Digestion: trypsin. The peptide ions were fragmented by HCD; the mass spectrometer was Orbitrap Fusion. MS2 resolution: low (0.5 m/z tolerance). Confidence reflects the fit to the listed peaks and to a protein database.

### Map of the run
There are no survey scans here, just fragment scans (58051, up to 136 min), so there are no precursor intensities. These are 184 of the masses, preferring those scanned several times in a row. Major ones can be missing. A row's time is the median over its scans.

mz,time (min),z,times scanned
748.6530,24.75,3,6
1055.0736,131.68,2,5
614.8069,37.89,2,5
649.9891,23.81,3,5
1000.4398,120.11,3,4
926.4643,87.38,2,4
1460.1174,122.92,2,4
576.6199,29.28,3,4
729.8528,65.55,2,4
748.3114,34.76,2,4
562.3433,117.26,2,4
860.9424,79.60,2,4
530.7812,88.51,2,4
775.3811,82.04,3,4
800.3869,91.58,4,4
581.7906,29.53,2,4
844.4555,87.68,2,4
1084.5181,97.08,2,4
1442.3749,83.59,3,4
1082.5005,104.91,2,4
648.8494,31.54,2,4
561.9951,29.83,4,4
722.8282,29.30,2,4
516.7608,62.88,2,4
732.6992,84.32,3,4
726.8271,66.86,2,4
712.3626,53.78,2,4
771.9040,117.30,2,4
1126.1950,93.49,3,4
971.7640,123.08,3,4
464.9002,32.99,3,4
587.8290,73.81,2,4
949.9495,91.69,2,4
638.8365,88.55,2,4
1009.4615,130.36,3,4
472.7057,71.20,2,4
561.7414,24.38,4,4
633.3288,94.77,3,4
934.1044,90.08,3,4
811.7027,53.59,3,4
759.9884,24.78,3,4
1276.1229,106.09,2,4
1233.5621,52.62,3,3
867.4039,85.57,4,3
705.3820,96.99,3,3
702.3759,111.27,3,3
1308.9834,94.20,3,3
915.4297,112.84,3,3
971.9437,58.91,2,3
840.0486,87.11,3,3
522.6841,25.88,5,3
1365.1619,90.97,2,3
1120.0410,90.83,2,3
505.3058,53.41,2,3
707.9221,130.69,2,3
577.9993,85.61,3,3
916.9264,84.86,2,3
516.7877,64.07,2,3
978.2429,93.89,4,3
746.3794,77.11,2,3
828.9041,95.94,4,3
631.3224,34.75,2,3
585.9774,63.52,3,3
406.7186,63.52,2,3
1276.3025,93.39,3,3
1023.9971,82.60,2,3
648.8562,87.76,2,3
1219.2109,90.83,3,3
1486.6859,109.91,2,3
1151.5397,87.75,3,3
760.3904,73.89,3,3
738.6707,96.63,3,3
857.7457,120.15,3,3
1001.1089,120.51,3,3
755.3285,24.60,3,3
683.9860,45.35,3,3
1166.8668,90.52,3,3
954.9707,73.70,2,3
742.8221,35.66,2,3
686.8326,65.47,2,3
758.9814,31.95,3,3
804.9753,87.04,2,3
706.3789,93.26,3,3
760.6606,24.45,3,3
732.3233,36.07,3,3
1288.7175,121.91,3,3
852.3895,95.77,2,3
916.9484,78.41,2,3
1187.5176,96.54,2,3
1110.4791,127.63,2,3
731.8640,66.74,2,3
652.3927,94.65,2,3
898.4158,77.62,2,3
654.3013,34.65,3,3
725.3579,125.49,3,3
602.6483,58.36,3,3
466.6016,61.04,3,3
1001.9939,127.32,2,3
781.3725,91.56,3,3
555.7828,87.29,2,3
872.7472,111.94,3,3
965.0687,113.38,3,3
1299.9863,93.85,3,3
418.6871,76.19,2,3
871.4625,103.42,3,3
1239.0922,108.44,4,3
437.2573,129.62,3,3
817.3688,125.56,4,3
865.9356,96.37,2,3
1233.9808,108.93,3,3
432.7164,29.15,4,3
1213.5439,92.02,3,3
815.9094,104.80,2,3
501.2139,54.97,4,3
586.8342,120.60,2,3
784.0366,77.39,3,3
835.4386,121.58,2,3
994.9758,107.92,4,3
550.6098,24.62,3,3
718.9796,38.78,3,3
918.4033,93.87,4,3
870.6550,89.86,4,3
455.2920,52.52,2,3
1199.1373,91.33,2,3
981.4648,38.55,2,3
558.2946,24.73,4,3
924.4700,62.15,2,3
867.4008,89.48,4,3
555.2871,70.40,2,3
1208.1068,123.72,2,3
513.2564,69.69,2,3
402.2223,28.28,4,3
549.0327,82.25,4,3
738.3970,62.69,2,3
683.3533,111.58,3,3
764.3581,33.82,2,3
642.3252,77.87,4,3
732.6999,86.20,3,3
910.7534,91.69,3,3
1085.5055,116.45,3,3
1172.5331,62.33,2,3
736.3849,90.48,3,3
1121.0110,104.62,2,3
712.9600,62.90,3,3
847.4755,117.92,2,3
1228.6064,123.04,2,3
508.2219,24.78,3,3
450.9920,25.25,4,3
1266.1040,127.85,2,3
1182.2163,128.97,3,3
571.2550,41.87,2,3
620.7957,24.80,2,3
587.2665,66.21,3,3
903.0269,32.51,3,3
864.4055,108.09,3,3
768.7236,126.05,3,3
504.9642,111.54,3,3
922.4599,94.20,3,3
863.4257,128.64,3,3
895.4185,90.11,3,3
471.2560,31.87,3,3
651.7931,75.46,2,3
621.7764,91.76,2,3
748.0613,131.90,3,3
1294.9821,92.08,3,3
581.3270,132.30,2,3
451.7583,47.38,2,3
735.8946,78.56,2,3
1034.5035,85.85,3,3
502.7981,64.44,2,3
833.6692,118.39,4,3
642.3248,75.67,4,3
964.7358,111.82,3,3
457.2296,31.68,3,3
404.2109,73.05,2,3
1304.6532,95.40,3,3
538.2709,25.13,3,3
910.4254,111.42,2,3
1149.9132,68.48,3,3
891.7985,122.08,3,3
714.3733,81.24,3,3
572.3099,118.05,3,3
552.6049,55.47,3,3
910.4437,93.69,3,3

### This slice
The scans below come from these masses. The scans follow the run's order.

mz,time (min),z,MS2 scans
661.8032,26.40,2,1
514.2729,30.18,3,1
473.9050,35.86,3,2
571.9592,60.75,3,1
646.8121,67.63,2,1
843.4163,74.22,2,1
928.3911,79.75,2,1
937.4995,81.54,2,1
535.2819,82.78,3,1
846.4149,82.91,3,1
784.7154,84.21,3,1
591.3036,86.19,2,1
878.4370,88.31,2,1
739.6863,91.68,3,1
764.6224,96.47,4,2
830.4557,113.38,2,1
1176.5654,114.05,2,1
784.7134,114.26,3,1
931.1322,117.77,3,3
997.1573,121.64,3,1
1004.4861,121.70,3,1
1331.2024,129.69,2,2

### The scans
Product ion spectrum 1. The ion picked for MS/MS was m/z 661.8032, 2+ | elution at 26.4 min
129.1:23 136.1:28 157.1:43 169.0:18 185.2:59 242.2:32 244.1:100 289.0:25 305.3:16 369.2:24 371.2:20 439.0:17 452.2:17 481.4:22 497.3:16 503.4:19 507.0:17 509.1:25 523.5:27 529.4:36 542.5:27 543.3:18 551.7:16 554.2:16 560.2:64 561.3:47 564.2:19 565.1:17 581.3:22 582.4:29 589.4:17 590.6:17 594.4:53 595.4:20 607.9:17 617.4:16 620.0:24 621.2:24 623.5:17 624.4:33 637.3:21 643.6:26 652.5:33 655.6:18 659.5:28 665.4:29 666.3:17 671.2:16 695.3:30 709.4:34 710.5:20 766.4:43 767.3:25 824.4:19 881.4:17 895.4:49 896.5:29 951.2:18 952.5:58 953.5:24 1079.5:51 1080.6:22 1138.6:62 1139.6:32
Putative IDs:
1. LAGEGEAGEHGAPAG 0.99
Explained peaks: y2-18 at 129.1 | a2 at 157.1 | b2 at 185.2 | b3 at 242.2 | y3 at 244.1 | b4 at 371.2 | b14^2 at 624.4 | prec-18^2 at 652.5 | y8 at 695.3 | y9 at 766.4 | y9 isotope at 767.3 | y10 at 895.4 | y10 isotope at 896.5 | y11 at 952.5 | y11 isotope at 953.5 | b12 at 1079.5 | b12 isotope at 1080.6 | y13 at 1138.6 | y13 isotope at 1139.6

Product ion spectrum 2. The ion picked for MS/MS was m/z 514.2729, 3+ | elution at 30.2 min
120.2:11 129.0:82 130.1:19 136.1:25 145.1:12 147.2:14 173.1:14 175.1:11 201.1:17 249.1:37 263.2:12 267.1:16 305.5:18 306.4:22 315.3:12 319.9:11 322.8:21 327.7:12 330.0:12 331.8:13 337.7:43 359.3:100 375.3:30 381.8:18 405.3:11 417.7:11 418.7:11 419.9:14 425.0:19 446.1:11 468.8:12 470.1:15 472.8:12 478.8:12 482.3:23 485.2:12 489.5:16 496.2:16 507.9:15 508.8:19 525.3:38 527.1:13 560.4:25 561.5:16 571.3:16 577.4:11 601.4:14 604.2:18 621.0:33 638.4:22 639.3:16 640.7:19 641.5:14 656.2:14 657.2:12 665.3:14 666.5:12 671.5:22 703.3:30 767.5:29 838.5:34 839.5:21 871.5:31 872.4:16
Putative IDs:
1. AKTACEVAEISYKK 0.90
Explained peaks: y1-18 at 129.0 | Imm-Y at 136.1 | y1 at 147.2 | y7^2 at 419.9 | b10^2 at 508.8 | y4 at 525.3 | b6 at 604.2 | y11^2 at 621.0 | y5 at 638.4 | y12^2 at 671.5 | b7 at 703.3 | y6 at 767.5 | y7 at 838.5 | y7 isotope at 839.5

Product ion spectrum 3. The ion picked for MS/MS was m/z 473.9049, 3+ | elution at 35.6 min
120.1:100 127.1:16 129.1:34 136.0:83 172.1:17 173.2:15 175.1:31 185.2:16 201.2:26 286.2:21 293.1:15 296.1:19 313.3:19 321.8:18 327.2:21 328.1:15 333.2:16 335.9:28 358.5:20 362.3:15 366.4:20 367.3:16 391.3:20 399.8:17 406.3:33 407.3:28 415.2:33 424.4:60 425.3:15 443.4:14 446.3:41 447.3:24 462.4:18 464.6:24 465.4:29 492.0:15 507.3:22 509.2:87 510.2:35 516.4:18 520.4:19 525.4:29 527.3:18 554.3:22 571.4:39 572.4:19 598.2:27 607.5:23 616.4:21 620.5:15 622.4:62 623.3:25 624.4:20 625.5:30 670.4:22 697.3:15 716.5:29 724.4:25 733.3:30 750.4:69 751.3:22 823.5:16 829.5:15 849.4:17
Putative IDs:
1. KGTHFVQLCCQR 0.90
Explained peaks: Imm-F at 120.1 | y1 at 175.1 | y2-17 or b5^2 at 286.2 | b6^2 at 335.9 | b7^2 at 399.8 | y3 at 406.3 | b4 at 424.4 | y4 at 509.2 | y4 isotope at 510.2 | b5-17 at 554.3 | b5 at 571.4 | b5 isotope at 572.4 | y5 at 622.4 | b6 at 670.4 | y6 at 750.4 | y6 isotope at 751.3

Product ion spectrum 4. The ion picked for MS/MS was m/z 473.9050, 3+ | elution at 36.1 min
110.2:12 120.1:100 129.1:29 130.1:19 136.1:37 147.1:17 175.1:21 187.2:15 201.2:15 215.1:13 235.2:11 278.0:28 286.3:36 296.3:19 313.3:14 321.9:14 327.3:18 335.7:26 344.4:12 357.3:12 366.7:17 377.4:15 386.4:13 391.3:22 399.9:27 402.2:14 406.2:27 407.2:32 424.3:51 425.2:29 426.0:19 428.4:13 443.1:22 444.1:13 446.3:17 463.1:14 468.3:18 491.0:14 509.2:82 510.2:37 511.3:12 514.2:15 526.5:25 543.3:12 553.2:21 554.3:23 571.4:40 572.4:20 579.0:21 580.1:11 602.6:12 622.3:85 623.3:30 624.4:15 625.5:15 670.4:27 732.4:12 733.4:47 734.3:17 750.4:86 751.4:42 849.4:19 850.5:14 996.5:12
Same precursor as scan 3. The peaks in common include scan 3's b6, b6^2, b7^2, y1, y3, y4, y5 and y6.
Putative IDs:
1. KGTHFVQLCCQR 0.90
Explained peaks: Imm-H at 110.2 | Imm-F at 120.1 | y1 at 175.1 | b5^2 at 286.3 | b6^2 at 335.7 | b7^2 at 399.9 | y3 at 406.2 | b4-17 at 407.2 | b4 at 424.3 | prec-18^3 at 468.3 | y4 at 509.2 | y4 isotope at 510.2 | b5-17 at 554.3 | b5 at 571.4 | b5 isotope at 572.4 | y5 at 622.3 | y5 isotope at 623.3 | b6 at 670.4 | y6 at 750.4 | y6 isotope at 751.4 | y7 at 849.4 | y8 at 996.5

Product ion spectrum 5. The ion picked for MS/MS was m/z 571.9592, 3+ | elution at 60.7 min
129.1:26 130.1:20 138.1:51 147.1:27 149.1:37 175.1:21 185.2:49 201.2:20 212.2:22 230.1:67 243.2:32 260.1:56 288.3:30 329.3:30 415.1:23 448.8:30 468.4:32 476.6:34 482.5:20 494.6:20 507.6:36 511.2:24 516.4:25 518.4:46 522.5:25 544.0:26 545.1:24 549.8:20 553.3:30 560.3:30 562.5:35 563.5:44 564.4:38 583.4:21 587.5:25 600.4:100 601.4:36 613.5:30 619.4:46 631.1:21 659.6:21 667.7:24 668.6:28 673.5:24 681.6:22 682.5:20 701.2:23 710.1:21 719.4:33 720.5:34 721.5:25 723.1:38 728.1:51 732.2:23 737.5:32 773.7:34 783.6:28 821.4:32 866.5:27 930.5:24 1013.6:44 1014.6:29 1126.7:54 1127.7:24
Putative IDs:
1. MQTQVLFEHPLNEK 0.99
Explained peaks: y1-18 at 129.1 | y1 at 147.1 | b2-17 at 243.2 | b2 at 260.1 | y8^2 at 507.6 | y5-17 at 583.4 | y5 at 600.4 | y5 isotope at 601.4 | y10^2 at 613.5 | y11-18^2 at 668.6 | a6 at 673.5 | y12^2 at 728.1 | y6 at 737.5 | y7 at 866.5 | y8 at 1013.6 | y8 isotope at 1014.6 | y9 at 1126.7 | y9 isotope at 1127.7

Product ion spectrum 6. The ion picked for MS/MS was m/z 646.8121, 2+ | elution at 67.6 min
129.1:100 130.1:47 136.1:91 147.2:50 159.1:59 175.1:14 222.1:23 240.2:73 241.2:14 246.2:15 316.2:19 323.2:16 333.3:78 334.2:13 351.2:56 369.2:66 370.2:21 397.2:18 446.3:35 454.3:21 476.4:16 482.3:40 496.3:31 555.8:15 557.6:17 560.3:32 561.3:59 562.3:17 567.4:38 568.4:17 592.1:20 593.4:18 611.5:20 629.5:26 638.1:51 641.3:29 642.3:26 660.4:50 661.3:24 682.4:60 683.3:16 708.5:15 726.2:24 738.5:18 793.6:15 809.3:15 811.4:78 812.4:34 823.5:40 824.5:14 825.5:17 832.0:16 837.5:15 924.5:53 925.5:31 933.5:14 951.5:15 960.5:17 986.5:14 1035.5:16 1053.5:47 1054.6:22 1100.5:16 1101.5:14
Putative IDs:
1. (-17.03)-QKELEDAYWK 0.99
Explained peaks: y1-18 at 129.1 | Imm-Y at 136.1 | y1 at 147.2 | Imm-W at 159.1 | b2-18 at 222.1 | b2 at 240.2 | y2-17 at 316.2 | y2 at 333.3 | b3-18 at 351.2 | b3 at 369.2 | b3 isotope at 370.2 | a4 at 454.3 | b4 at 482.3 | y3 at 496.3 | y4 at 567.4 | y4 isotope at 568.4 | b5-18 at 593.4 | b5 at 611.5 | prec-18^2 at 638.1 | y5 at 682.4 | y5 isotope at 683.3 | b6-18 at 708.5 | y6 at 811.4 | y6 isotope at 812.4 | y7 at 924.5 | y7 isotope at 925.5 | b8 at 960.5 | y8 at 1053.5 | y8 isotope at 1054.6

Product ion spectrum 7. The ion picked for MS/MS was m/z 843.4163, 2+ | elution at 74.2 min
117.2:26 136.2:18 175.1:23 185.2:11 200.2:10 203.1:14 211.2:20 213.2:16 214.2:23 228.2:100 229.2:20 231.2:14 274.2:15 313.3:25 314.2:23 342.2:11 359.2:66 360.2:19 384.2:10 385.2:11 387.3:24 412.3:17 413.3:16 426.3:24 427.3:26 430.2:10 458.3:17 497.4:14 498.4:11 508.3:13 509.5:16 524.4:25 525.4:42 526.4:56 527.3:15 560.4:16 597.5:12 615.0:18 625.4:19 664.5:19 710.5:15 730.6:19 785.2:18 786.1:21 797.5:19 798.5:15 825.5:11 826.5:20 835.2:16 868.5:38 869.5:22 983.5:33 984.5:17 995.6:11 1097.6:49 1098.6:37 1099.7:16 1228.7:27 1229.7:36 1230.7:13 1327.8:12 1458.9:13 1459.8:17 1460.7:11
Putative IDs:
1. VQMVMNDASWHLVR 0.99
Explained peaks: y1 at 175.1 | a2 at 200.2 | b2-17 at 211.2 | b2 at 228.2 | y2 at 274.2 | b3-17 at 342.2 | b3 at 359.2 | b3 isotope at 360.2 | y3 at 387.3 | a4 at 430.2 | b4 at 458.3 | y4 at 524.4 | y10^2 at 615.0 | y11^2 at 664.5 | y5 at 710.5 | y6 at 797.5 | y7 at 868.5 | y7 isotope at 869.5 | y8 at 983.5 | y8 isotope at 984.5 | y9 at 1097.6 | y9 isotope at 1098.6 | y10 at 1228.7 | y11 at 1327.8

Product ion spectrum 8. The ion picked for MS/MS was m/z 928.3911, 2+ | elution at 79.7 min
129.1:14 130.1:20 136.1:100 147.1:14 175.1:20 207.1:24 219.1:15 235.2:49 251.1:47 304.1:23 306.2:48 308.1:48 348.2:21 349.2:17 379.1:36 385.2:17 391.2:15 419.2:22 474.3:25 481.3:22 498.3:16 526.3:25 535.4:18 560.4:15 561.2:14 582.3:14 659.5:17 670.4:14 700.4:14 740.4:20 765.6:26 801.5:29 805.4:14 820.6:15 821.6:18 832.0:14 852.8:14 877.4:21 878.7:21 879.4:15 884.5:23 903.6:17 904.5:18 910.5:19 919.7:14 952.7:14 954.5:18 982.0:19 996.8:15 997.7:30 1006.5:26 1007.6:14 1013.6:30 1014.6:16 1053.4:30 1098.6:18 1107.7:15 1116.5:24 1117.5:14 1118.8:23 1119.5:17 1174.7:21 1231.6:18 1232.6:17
Putative IDs:
1. SGYAFVDCPDEHWAMK 0.90
Explained peaks: y1-18 at 129.1 | y1-17 at 130.1 | Imm-Y at 136.1 | y1 at 147.1 | b3 at 308.1 | b4 at 379.1 | b5 at 526.3 | y4 at 535.4 | b7 at 740.4 | y6 at 801.5 | prec-18^2 at 919.7 | y8 at 1013.6 | y8 isotope at 1014.6 | y9-18 at 1098.6 | y9 at 1116.5 | y9 isotope at 1117.5 | y10 at 1231.6 | y10 isotope at 1232.6

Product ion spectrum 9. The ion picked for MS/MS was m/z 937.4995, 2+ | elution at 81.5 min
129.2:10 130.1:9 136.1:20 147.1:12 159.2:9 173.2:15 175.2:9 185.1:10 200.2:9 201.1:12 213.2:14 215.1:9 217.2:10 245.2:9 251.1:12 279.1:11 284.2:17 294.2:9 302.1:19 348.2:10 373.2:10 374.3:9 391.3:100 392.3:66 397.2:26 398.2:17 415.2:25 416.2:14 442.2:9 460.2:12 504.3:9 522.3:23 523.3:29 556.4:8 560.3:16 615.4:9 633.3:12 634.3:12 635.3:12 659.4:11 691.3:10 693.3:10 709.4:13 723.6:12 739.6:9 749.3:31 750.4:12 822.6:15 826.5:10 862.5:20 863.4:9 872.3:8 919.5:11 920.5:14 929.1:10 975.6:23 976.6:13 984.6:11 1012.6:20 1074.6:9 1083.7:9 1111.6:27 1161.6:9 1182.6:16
Putative IDs:
1. LVAQSDVSVLIN(+0.98)GQSGTGK 0.90
Explained peaks: y1-18 at 129.2 | y1 at 147.1 | a2 at 185.1 | b2 at 213.2 | b3 at 284.2 | y6-17 at 560.3 | y7 at 634.3 | y8 at 749.3 | y8 isotope at 750.4 | y9 at 862.5 | y9 isotope at 863.4 | y10 at 975.6 | y10 isotope at 976.6 | a10 at 984.6 | b10 at 1012.6 | y11 at 1074.6 | y12 at 1161.6

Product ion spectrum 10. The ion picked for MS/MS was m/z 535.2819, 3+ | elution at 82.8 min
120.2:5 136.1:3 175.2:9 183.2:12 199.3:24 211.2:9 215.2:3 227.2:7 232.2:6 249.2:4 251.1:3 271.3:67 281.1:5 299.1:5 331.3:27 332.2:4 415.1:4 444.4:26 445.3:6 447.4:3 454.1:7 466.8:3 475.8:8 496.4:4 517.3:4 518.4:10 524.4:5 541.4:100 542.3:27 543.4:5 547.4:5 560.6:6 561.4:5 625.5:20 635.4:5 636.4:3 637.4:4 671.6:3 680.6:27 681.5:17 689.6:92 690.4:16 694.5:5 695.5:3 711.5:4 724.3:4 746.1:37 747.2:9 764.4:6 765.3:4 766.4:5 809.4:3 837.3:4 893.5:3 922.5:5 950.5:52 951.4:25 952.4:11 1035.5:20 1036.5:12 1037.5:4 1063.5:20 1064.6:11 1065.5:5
Putative IDs:
1. LLQEEEEGLPLVGR and a sodium ion in place of a proton (+21.982 Da), position not fixed by the fragments 0.90
Explained peaks: y1 at 175.2 | a2 at 199.3 | y2-17 at 215.2 | b2 at 227.2 | y2 at 232.2 | y5^2 at 271.3 | y3 at 331.3 | y4 at 444.4 | y4 isotope at 445.3 | b7^2 at 447.4 | b8-18^2 at 466.8 | b8^2 at 475.8 | y9^2 at 496.4 | y5-17 at 524.4 | y5 at 541.4 | y5 isotope at 542.3 | y11^2 at 625.5 | y12^2 at 689.6 | y7-17 at 694.5 | y7-17 isotope at 695.5 | y7 at 711.5 | y13^2 at 746.1 | b6 at 764.4 | b7 at 893.5 | b8 at 950.5 | b8 isotope at 951.4 | b9 at 1063.5 | b9 isotope at 1064.6

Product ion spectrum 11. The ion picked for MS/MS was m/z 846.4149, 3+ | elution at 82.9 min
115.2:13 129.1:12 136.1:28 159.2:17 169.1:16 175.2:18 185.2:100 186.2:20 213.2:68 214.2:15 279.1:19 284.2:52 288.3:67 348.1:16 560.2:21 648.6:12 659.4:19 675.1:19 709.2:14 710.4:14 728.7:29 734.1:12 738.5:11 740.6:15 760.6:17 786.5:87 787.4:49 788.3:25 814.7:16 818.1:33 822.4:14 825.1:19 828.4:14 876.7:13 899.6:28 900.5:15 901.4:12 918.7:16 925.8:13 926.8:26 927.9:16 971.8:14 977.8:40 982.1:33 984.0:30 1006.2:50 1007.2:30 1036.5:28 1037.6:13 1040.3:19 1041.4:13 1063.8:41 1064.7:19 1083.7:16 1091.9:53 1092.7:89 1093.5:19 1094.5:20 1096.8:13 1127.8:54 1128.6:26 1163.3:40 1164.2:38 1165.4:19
Putative IDs:
1. VIAAGN[+0.9840]GCTDDLQLEHLPANTDIR 0.80
Explained peaks: y1 at 175.2 | a2 at 185.2 | b2 at 213.2 | b3 at 284.2 | y2 at 288.3 | a8 at 659.4 | y13^2 at 760.6 | y7 at 786.5 | y7 isotope at 787.4 | y14^2 at 818.1 | b17^2 at 876.7 | y8 at 899.6 | y8 isotope at 900.5 | y17^2 at 977.8 | y18^2 at 1006.2 | y9 at 1036.5 | y9 isotope at 1037.6 | y19^2 at 1063.8 | y20^2 at 1091.9 | y21^2 at 1127.8 | y22^2 at 1163.3

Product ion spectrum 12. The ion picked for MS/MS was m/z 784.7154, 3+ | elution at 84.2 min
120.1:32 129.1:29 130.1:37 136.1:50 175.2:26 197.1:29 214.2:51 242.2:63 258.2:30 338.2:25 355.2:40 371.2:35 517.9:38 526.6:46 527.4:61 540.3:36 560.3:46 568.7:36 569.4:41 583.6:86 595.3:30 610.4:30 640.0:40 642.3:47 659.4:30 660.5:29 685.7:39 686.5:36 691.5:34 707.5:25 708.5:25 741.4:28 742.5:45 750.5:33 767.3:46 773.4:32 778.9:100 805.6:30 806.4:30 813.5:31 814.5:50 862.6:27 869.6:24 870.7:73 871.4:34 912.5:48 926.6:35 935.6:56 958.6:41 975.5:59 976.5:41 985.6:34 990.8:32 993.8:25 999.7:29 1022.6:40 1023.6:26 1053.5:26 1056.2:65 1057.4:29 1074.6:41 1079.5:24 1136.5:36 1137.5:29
Putative IDs:
1. QLLQELQESFGGPT(+27.99)GEHNSPR 0.40
2. QLLQELQESFGGPTGEHNS(+27.99)PR 0.40
Localization is not certain.
Explained peaks (best match): Imm-F at 120.1 | y1 at 175.2 | a2 at 214.2 | b2 at 242.2 | b3-17 at 338.2 | b3 at 355.2 | y10^2 at 540.3 | y11^2 at 568.7 | b5-17 at 595.3 | y5 at 610.4 | y12^2 at 642.3 | y13^2 at 685.7 | b6-18 at 707.5 | b6-17 at 708.5 | y14-18^2 at 741.4 | y14^2 at 750.5 | y15-18^2 at 805.6 | y15^2 at 814.5 | y17^2 at 935.6 | y18^2 at 999.7 | y9 at 1022.6 | y9 isotope at 1023.6 | y19^2 at 1056.2 | y10 at 1079.5 | y11 at 1136.5 | y11 isotope at 1137.5

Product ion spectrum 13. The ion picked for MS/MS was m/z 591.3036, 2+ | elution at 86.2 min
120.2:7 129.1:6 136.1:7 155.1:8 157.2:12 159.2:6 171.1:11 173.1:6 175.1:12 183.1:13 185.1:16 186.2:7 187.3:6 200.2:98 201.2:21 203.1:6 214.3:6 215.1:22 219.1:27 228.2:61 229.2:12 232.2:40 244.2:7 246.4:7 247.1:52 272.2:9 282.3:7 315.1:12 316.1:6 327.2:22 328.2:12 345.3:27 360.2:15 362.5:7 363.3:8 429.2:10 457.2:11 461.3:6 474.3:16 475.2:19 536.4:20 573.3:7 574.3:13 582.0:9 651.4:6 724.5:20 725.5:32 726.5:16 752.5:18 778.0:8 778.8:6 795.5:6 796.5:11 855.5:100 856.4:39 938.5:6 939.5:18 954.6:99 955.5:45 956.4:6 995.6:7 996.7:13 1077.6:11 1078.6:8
Putative IDs:
1. NLVCTDLFTR 0.90
Explained peaks: Imm-F at 120.2 | y1-18 at 157.2 | y1 at 175.1 | a2 at 200.2 | b2 at 228.2 | b3 at 327.2 | y4 at 536.4 | y5 at 651.4 | y6 at 752.5 | y7 at 855.5 | y7 isotope at 856.4 | y8 at 954.6 | y8 isotope at 955.5

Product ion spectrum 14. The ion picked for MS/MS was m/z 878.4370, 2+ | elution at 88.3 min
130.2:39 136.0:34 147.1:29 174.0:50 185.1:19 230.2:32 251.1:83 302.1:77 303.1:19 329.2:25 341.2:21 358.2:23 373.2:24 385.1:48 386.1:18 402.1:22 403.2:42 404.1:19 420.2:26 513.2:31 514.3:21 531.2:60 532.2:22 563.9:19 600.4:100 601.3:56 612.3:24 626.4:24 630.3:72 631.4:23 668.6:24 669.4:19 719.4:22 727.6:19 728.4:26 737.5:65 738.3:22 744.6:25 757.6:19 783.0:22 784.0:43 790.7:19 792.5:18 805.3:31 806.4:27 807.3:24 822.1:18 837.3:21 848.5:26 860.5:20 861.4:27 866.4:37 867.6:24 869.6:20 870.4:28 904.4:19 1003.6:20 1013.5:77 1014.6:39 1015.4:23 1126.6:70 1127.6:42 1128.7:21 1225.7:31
Compared with scan 5, this peptide measures about 42.00 Da heavier. Shared peaks include that scan's y1, y5, y6, y7, y8 and y9. Moved by the same mass: scan 5's b2 to 302.1.
Putative IDs:
1. (+42.01)-MQTQVLFEHPLNEK 0.99
Explained peaks: y1 at 147.1 | b1 at 174.0 | b2 at 302.1 | y3-17 at 373.2 | b3-18 at 385.1 | b3 at 403.2 | b4-18 at 513.2 | b4 at 531.2 | b4 isotope at 532.2 | y9^2 at 563.9 | y5 at 600.4 | b5-18 at 612.3 | b5 at 630.3 | b5 isotope at 631.4 | y6-18 at 719.4 | y6 at 737.5 | y6 isotope at 738.3 | y7 at 866.4 | prec-18^2 at 869.6 | y8 at 1013.5 | y8 isotope at 1014.6 | y9 at 1126.6 | y9 isotope at 1127.6 | y10 at 1225.7

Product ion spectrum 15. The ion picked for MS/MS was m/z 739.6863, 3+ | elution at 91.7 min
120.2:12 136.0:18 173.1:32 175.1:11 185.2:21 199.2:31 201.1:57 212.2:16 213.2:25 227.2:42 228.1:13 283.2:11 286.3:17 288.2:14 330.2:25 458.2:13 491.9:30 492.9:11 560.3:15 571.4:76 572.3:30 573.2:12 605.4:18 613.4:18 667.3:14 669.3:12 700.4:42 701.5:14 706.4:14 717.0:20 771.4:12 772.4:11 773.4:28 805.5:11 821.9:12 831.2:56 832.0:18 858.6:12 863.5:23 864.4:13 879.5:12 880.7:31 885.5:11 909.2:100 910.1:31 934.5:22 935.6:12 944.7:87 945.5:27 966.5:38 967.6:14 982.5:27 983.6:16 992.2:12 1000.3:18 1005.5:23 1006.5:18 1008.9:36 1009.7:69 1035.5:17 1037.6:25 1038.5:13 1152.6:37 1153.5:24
Putative IDs:
1. AEEAGVDLVEISPNAEPPVCR, carrying a sodium ion in place of a proton (+21.982 Da) at an undetermined site 0.40
Explained peaks: a2 at 173.1 | y1 at 175.1 | b2 at 201.1 | y5^2 at 286.3 | b3 at 330.2 | b5 at 458.2 | y9^2 at 491.9 | y5 at 571.4 | y5 isotope at 572.3 | y12^2 or b13^2 at 667.3 | y6 at 700.4 | y6 isotope at 701.5 | y13^2 at 717.0 | y7 at 771.4 | y14^2 at 773.4 | y15-18^2 at 821.9 | y15^2 at 831.2 | b17-18^2 at 863.5 | y16^2 at 880.7 | y8 at 885.5 | y17^2 at 909.2 | y18^2 at 944.7 | y9 at 982.5 | y9 isotope at 983.6 | y19^2 at 1008.9 | b10 at 1035.5

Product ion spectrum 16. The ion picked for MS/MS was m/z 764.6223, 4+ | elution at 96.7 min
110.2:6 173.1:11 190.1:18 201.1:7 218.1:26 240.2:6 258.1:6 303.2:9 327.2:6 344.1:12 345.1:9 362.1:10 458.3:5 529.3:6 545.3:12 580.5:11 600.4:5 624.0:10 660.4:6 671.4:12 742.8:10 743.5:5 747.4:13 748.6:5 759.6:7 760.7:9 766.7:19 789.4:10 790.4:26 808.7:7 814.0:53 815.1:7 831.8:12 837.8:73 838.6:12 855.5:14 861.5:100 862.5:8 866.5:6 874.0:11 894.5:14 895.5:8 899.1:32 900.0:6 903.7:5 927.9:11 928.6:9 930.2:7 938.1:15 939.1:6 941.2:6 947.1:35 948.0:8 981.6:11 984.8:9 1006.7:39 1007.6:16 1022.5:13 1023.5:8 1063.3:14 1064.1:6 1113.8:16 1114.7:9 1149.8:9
Putative IDs:
1. NCGSLAAAAATLHQTQSALSHQFSDLEQR 0.90
Explained peaks: Imm-H at 110.2 | a2 at 190.1 | b2-17 at 201.1 | b2 at 218.1 | b3-17 at 258.1 | y2 at 303.2 | b4-18 at 344.1 | b4 at 362.1 | b5-17 at 458.3 | b6-17 at 529.3 | y4 at 545.3 | y9^2 at 580.5 | y10^2 at 624.0 | y5 at 660.4 | y19^3 at 742.8 | y6 at 747.4 | y6 isotope at 748.6 | y13^2 at 759.6 | y20^3 at 766.7 | y21^3 at 790.4 | b25^3 or y23^3 at 837.8 | y24^3 at 861.5 | y15^2 at 874.0 | y7 at 894.5 | y7 isotope at 895.5 | y25^3 at 899.1 | y26^3 at 927.9 | y16^2 at 938.1 | y27^3 at 947.1 | y17^2 at 1006.7 | y8 at 1022.5 | y8 isotope at 1023.5 | y18^2 at 1063.3 | y19^2 at 1113.8

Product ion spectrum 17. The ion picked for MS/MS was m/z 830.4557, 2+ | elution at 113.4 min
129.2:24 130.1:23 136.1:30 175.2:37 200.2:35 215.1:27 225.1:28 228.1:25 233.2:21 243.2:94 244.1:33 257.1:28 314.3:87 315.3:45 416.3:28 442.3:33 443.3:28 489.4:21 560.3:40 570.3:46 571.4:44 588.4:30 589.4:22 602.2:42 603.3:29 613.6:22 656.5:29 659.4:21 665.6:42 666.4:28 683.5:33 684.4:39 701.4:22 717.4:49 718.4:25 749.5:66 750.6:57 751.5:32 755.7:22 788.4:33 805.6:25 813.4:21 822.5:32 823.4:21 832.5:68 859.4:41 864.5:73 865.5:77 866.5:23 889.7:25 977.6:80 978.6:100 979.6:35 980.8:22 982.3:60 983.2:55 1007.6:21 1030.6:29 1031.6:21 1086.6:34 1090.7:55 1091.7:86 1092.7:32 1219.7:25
Putative IDs:
1. (+27.99)-TLAQQLIDFGEIKR 0.75
2. T(+27.99)LAQQLIDFGEIKR 0.10
Localization is not certain.
Explained peaks (best match): b1 at 130.1 | y1 at 175.2 | a2 at 215.1 | b2-18 at 225.1 | b2 at 243.2 | b3 at 314.3 | y3 at 416.3 | b4 at 442.3 | y8^2 at 489.4 | b5 at 570.3 | b6 at 683.5 | y6 at 749.5 | y7 at 864.5 | y8 at 977.6 | a9 at 1030.6 | y9 at 1090.7

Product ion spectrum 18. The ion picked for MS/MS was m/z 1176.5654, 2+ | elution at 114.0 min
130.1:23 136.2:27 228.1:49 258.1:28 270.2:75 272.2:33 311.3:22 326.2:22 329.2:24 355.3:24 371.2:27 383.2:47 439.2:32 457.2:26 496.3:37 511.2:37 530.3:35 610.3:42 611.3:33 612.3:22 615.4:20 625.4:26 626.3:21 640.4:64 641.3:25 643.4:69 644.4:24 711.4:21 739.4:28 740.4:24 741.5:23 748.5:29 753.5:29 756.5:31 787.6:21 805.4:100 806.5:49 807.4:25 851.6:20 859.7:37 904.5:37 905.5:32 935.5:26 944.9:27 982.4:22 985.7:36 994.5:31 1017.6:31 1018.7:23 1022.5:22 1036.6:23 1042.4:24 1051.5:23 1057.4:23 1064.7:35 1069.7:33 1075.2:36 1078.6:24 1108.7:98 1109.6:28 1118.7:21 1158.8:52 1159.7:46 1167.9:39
Putative IDs:
1. (+27.99)-QLLQELQESFGGPTGEHNSPR 0.90
Explained peaks: b2 at 270.2 | y2 at 272.2 | a3 at 355.3 | b3 at 383.2 | b4 at 511.2 | y5 at 610.3 | b5 at 640.4 | b5 isotope at 641.3 | y6 at 739.4 | b6 at 753.5 | y18^2 at 985.7 | y9 at 994.5 | y10 at 1051.5 | y11 at 1108.7 | y11 isotope at 1109.6 | prec-18^2 at 1167.9

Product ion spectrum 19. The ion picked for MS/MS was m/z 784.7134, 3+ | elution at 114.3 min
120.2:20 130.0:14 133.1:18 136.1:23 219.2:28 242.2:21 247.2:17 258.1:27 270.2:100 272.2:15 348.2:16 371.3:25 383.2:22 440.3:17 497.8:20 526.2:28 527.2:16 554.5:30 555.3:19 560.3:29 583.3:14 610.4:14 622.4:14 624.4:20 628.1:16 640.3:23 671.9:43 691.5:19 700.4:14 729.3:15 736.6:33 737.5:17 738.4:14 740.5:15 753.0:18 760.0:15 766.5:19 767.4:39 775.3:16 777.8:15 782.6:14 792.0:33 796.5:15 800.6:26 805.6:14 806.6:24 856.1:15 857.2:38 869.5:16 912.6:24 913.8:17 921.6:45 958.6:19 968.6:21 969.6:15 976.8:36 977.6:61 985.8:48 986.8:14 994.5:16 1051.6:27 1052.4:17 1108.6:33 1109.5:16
Same neutral mass as scan 18, at another charge and at about the same time. The peaks in common include scan 18's b3, b5, y2, y5, y9, y10, y11 and y18^2.
Putative IDs:
1. (+27.99)-QLLQELQESFGGPTGEHNSPR 0.85
Explained peaks: Imm-F at 120.2 | a2 at 242.2 | b2 at 270.2 | y2 at 272.2 | b3 at 383.2 | y9^2 at 497.8 | y10^2 at 526.2 | y11^2 at 554.5 | y5 at 610.4 | b5-18 at 622.4 | b5 at 640.3 | y13^2 at 671.9 | y14^2 at 736.6 | y7 at 796.5 | y15^2 at 800.6 | y16^2 at 857.2 | y17^2 at 921.6 | y18^2 at 985.8 | y9 at 994.5 | y10 at 1051.6 | y11 at 1108.6 | y11 isotope at 1109.5

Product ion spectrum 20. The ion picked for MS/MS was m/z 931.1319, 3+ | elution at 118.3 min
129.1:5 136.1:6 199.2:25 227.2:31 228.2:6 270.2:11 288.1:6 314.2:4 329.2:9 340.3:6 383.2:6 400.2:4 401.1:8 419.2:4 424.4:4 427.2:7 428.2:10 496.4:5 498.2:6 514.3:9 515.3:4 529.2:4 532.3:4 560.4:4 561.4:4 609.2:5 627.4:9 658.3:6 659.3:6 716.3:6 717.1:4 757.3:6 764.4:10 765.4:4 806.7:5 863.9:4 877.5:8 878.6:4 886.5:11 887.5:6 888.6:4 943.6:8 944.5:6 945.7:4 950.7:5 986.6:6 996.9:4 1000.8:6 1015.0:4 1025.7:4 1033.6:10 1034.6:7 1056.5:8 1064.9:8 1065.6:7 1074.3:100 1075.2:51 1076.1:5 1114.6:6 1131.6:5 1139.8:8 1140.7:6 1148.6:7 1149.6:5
Putative IDs:
1. ILLSSMPGCAVTEVEIDGVLHEYSTK 0.90
Explained peaks: y1-18 at 129.1 | Imm-Y at 136.1 | a2 at 199.2 | b2 at 227.2 | b3 at 340.3 | b4 at 427.2 | b5-18 at 496.4 | y4 at 498.2 | b5 at 514.3 | b5 isotope at 515.3 | y5-18 at 609.2 | y5 at 627.4 | y6 at 764.4 | y6 isotope at 765.4 | y7 at 877.5 | y7 isotope at 878.6 | y19^2 at 1025.7 | y9 at 1033.6 | y9 isotope at 1034.6 | y20^2 at 1074.3 | y21^2 at 1139.8 | y10 at 1148.6 | y10 isotope at 1149.6

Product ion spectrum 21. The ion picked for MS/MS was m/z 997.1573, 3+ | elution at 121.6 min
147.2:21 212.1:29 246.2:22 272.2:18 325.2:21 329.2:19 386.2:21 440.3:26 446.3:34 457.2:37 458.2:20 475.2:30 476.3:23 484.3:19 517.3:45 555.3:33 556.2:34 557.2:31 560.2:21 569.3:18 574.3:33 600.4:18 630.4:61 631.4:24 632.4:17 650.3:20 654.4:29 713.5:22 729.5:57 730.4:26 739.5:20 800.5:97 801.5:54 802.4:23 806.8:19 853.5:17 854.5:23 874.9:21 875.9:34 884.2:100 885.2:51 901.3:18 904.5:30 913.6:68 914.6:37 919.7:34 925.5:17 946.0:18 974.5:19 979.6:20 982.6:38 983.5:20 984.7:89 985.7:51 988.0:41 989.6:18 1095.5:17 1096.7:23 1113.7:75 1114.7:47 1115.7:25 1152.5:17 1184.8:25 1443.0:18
Putative IDs:
1. GMNTAVGDEGGYAPNLGSNAEALAVIAEAVK 0.99
Explained peaks: y1 at 147.2 | y2 at 246.2 | b4-18 at 386.2 | y4 at 446.3 | b5 at 475.2 | y5 at 517.3 | b6-18 at 556.2 | b6 at 574.3 | y6 at 630.4 | y7 at 729.5 | y7 isotope at 730.4 | y8 at 800.5 | y8 isotope at 801.5 | y18^2 at 884.2 | y9 at 913.6 | y9 isotope at 914.6 | y19^2 at 919.7 | y10 at 984.7 | y10 isotope at 985.7 | b11 at 989.6 | b23^2 at 1095.5 | y11-17 at 1096.7 | y11 at 1113.7 | y11 isotope at 1114.7 | b12 at 1152.5 | y12 at 1184.8

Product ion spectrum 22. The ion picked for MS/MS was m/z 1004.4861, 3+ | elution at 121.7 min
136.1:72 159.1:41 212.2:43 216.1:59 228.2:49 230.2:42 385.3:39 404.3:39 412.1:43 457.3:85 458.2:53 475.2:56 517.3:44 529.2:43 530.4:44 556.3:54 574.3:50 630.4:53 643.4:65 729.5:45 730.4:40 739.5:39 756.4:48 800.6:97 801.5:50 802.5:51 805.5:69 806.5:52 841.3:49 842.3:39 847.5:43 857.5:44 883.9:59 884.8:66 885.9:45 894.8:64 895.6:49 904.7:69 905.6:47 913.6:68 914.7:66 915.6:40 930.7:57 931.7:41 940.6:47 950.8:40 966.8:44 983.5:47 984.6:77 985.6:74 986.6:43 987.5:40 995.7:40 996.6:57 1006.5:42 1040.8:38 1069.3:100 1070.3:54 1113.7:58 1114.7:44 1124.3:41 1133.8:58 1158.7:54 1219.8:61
Compared with scan 21, this peptide measures about 21.99 Da heavier. The peaks in common include that scan's b5, b6, y5, y6, y7, y8, y9 and y10. Moved by the same mass, divided by the ion's charge: scan 21's y19^2 to 930.7.
Putative IDs:
1. GMNTAVGDEGGYAPNLGSNAEALAVIAEAVK with a sodium ion in place of a proton (+21.982 Da) (unlocalised) 0.90
Explained peaks: Imm-Y at 136.1 | y2-18 at 228.2 | b4 at 404.3 | b5 at 475.2 | y5 at 517.3 | b6 at 574.3 | y6 at 630.4 | y7 at 729.5 | y8 at 800.6 | y8 isotope at 801.5 | y9 at 913.6 | y19^2 at 930.7 | y10 at 984.6 | y21^2 at 1040.8 | y22^2 at 1069.3 | y23^2 at 1133.8 | y25^2 at 1219.8

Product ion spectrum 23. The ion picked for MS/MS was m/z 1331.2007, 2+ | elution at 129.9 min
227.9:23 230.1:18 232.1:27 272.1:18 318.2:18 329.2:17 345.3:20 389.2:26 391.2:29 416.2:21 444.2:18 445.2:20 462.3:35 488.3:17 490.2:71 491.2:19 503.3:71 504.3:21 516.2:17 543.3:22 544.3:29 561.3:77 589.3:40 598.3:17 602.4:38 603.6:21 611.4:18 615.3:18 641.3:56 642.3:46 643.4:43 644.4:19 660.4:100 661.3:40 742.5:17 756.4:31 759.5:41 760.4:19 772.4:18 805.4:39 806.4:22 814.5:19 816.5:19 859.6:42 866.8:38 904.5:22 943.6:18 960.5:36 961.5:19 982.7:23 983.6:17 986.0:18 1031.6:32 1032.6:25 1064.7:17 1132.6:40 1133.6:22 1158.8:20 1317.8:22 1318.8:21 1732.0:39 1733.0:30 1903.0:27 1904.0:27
Putative IDs:
1. VGDFAVAVGNPFGLGQTATSGIVSALGR 0.99
Explained peaks: y2 at 232.1 | b3 at 272.1 | y3 at 345.3 | a4 at 391.2 | y4 at 416.2 | a5 at 462.3 | b5 at 490.2 | b5 isotope at 491.2 | y5 at 503.3 | y5 isotope at 504.3 | a6 at 561.3 | b6 at 589.3 | y6 at 602.4 | b7 at 660.4 | b7 isotope at 661.3 | b8 at 759.5 | b8 isotope at 760.4 | y8 at 772.4 | b9 at 816.5 | y9 at 859.6 | y18^2 at 866.8 | y10 at 960.5 | y10 isotope at 961.5 | y11 at 1031.6 | y11 isotope at 1032.6 | y12 at 1132.6 | y12 isotope at 1133.6 | y14 at 1317.8 | y14 isotope at 1318.8 | y18 at 1732.0 | y18 isotope at 1733.0 | y20 at 1903.0 | y20 isotope at 1904.0

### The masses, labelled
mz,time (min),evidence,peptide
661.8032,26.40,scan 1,LAGEGEAGEHGAPAG
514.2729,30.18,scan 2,AKTACEVAEISYKK
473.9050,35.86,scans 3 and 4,KGTHFVQLCCQR
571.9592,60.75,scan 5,MQTQVLFEHPLNEK
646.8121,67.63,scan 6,(-17.03)-QKELEDAYWK
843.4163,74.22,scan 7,VQMVMNDASWHLVR
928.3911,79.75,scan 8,SGYAFVDCPDEHWAMK
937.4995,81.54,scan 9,LVAQSDVSVLIN(+0.98)GQSGTGK
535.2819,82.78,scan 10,LLQEEEEGLPLVGR + a sodium ion in place of a proton (+21.982 Da) (site open)
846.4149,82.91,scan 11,VIAAGN[+0.9840]GCTDDLQLEHLPANTDIR (uncertain)
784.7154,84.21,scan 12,QLLQELQESFGGPT(+27.99)GEHNSPR (only a guess)
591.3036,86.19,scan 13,NLVCTDLFTR
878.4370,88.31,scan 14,(+42.01)-MQTQVLFEHPLNEK
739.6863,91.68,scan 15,AEEAGVDLVEISPNAEPPVCR with a sodium ion in place of a proton (+21.982 Da); the site is not settled (only a guess)
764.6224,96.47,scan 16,NCGSLAAAAATLHQTQSALSHQFSDLEQR
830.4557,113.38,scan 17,(+27.99)-TLAQQLIDFGEIKR (site uncertain)
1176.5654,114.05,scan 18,(+27.99)-QLLQELQESFGGPTGEHNSPR
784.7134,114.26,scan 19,(+27.99)-QLLQELQESFGGPTGEHNSPR
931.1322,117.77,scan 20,ILLSSMPGCAVTEVEIDGVLHEYSTK
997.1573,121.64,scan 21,GMNTAVGDEGGYAPNLGSNAEALAVIAEAVK
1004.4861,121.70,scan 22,"GMNTAVGDEGGYAPNLGSNAEALAVIAEAVK, carrying a sodium ion in place of a proton (+21.982 Da) at an undetermined site"
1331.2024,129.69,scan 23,VGDFAVAVGNPFGLGQTATSGIVSALGR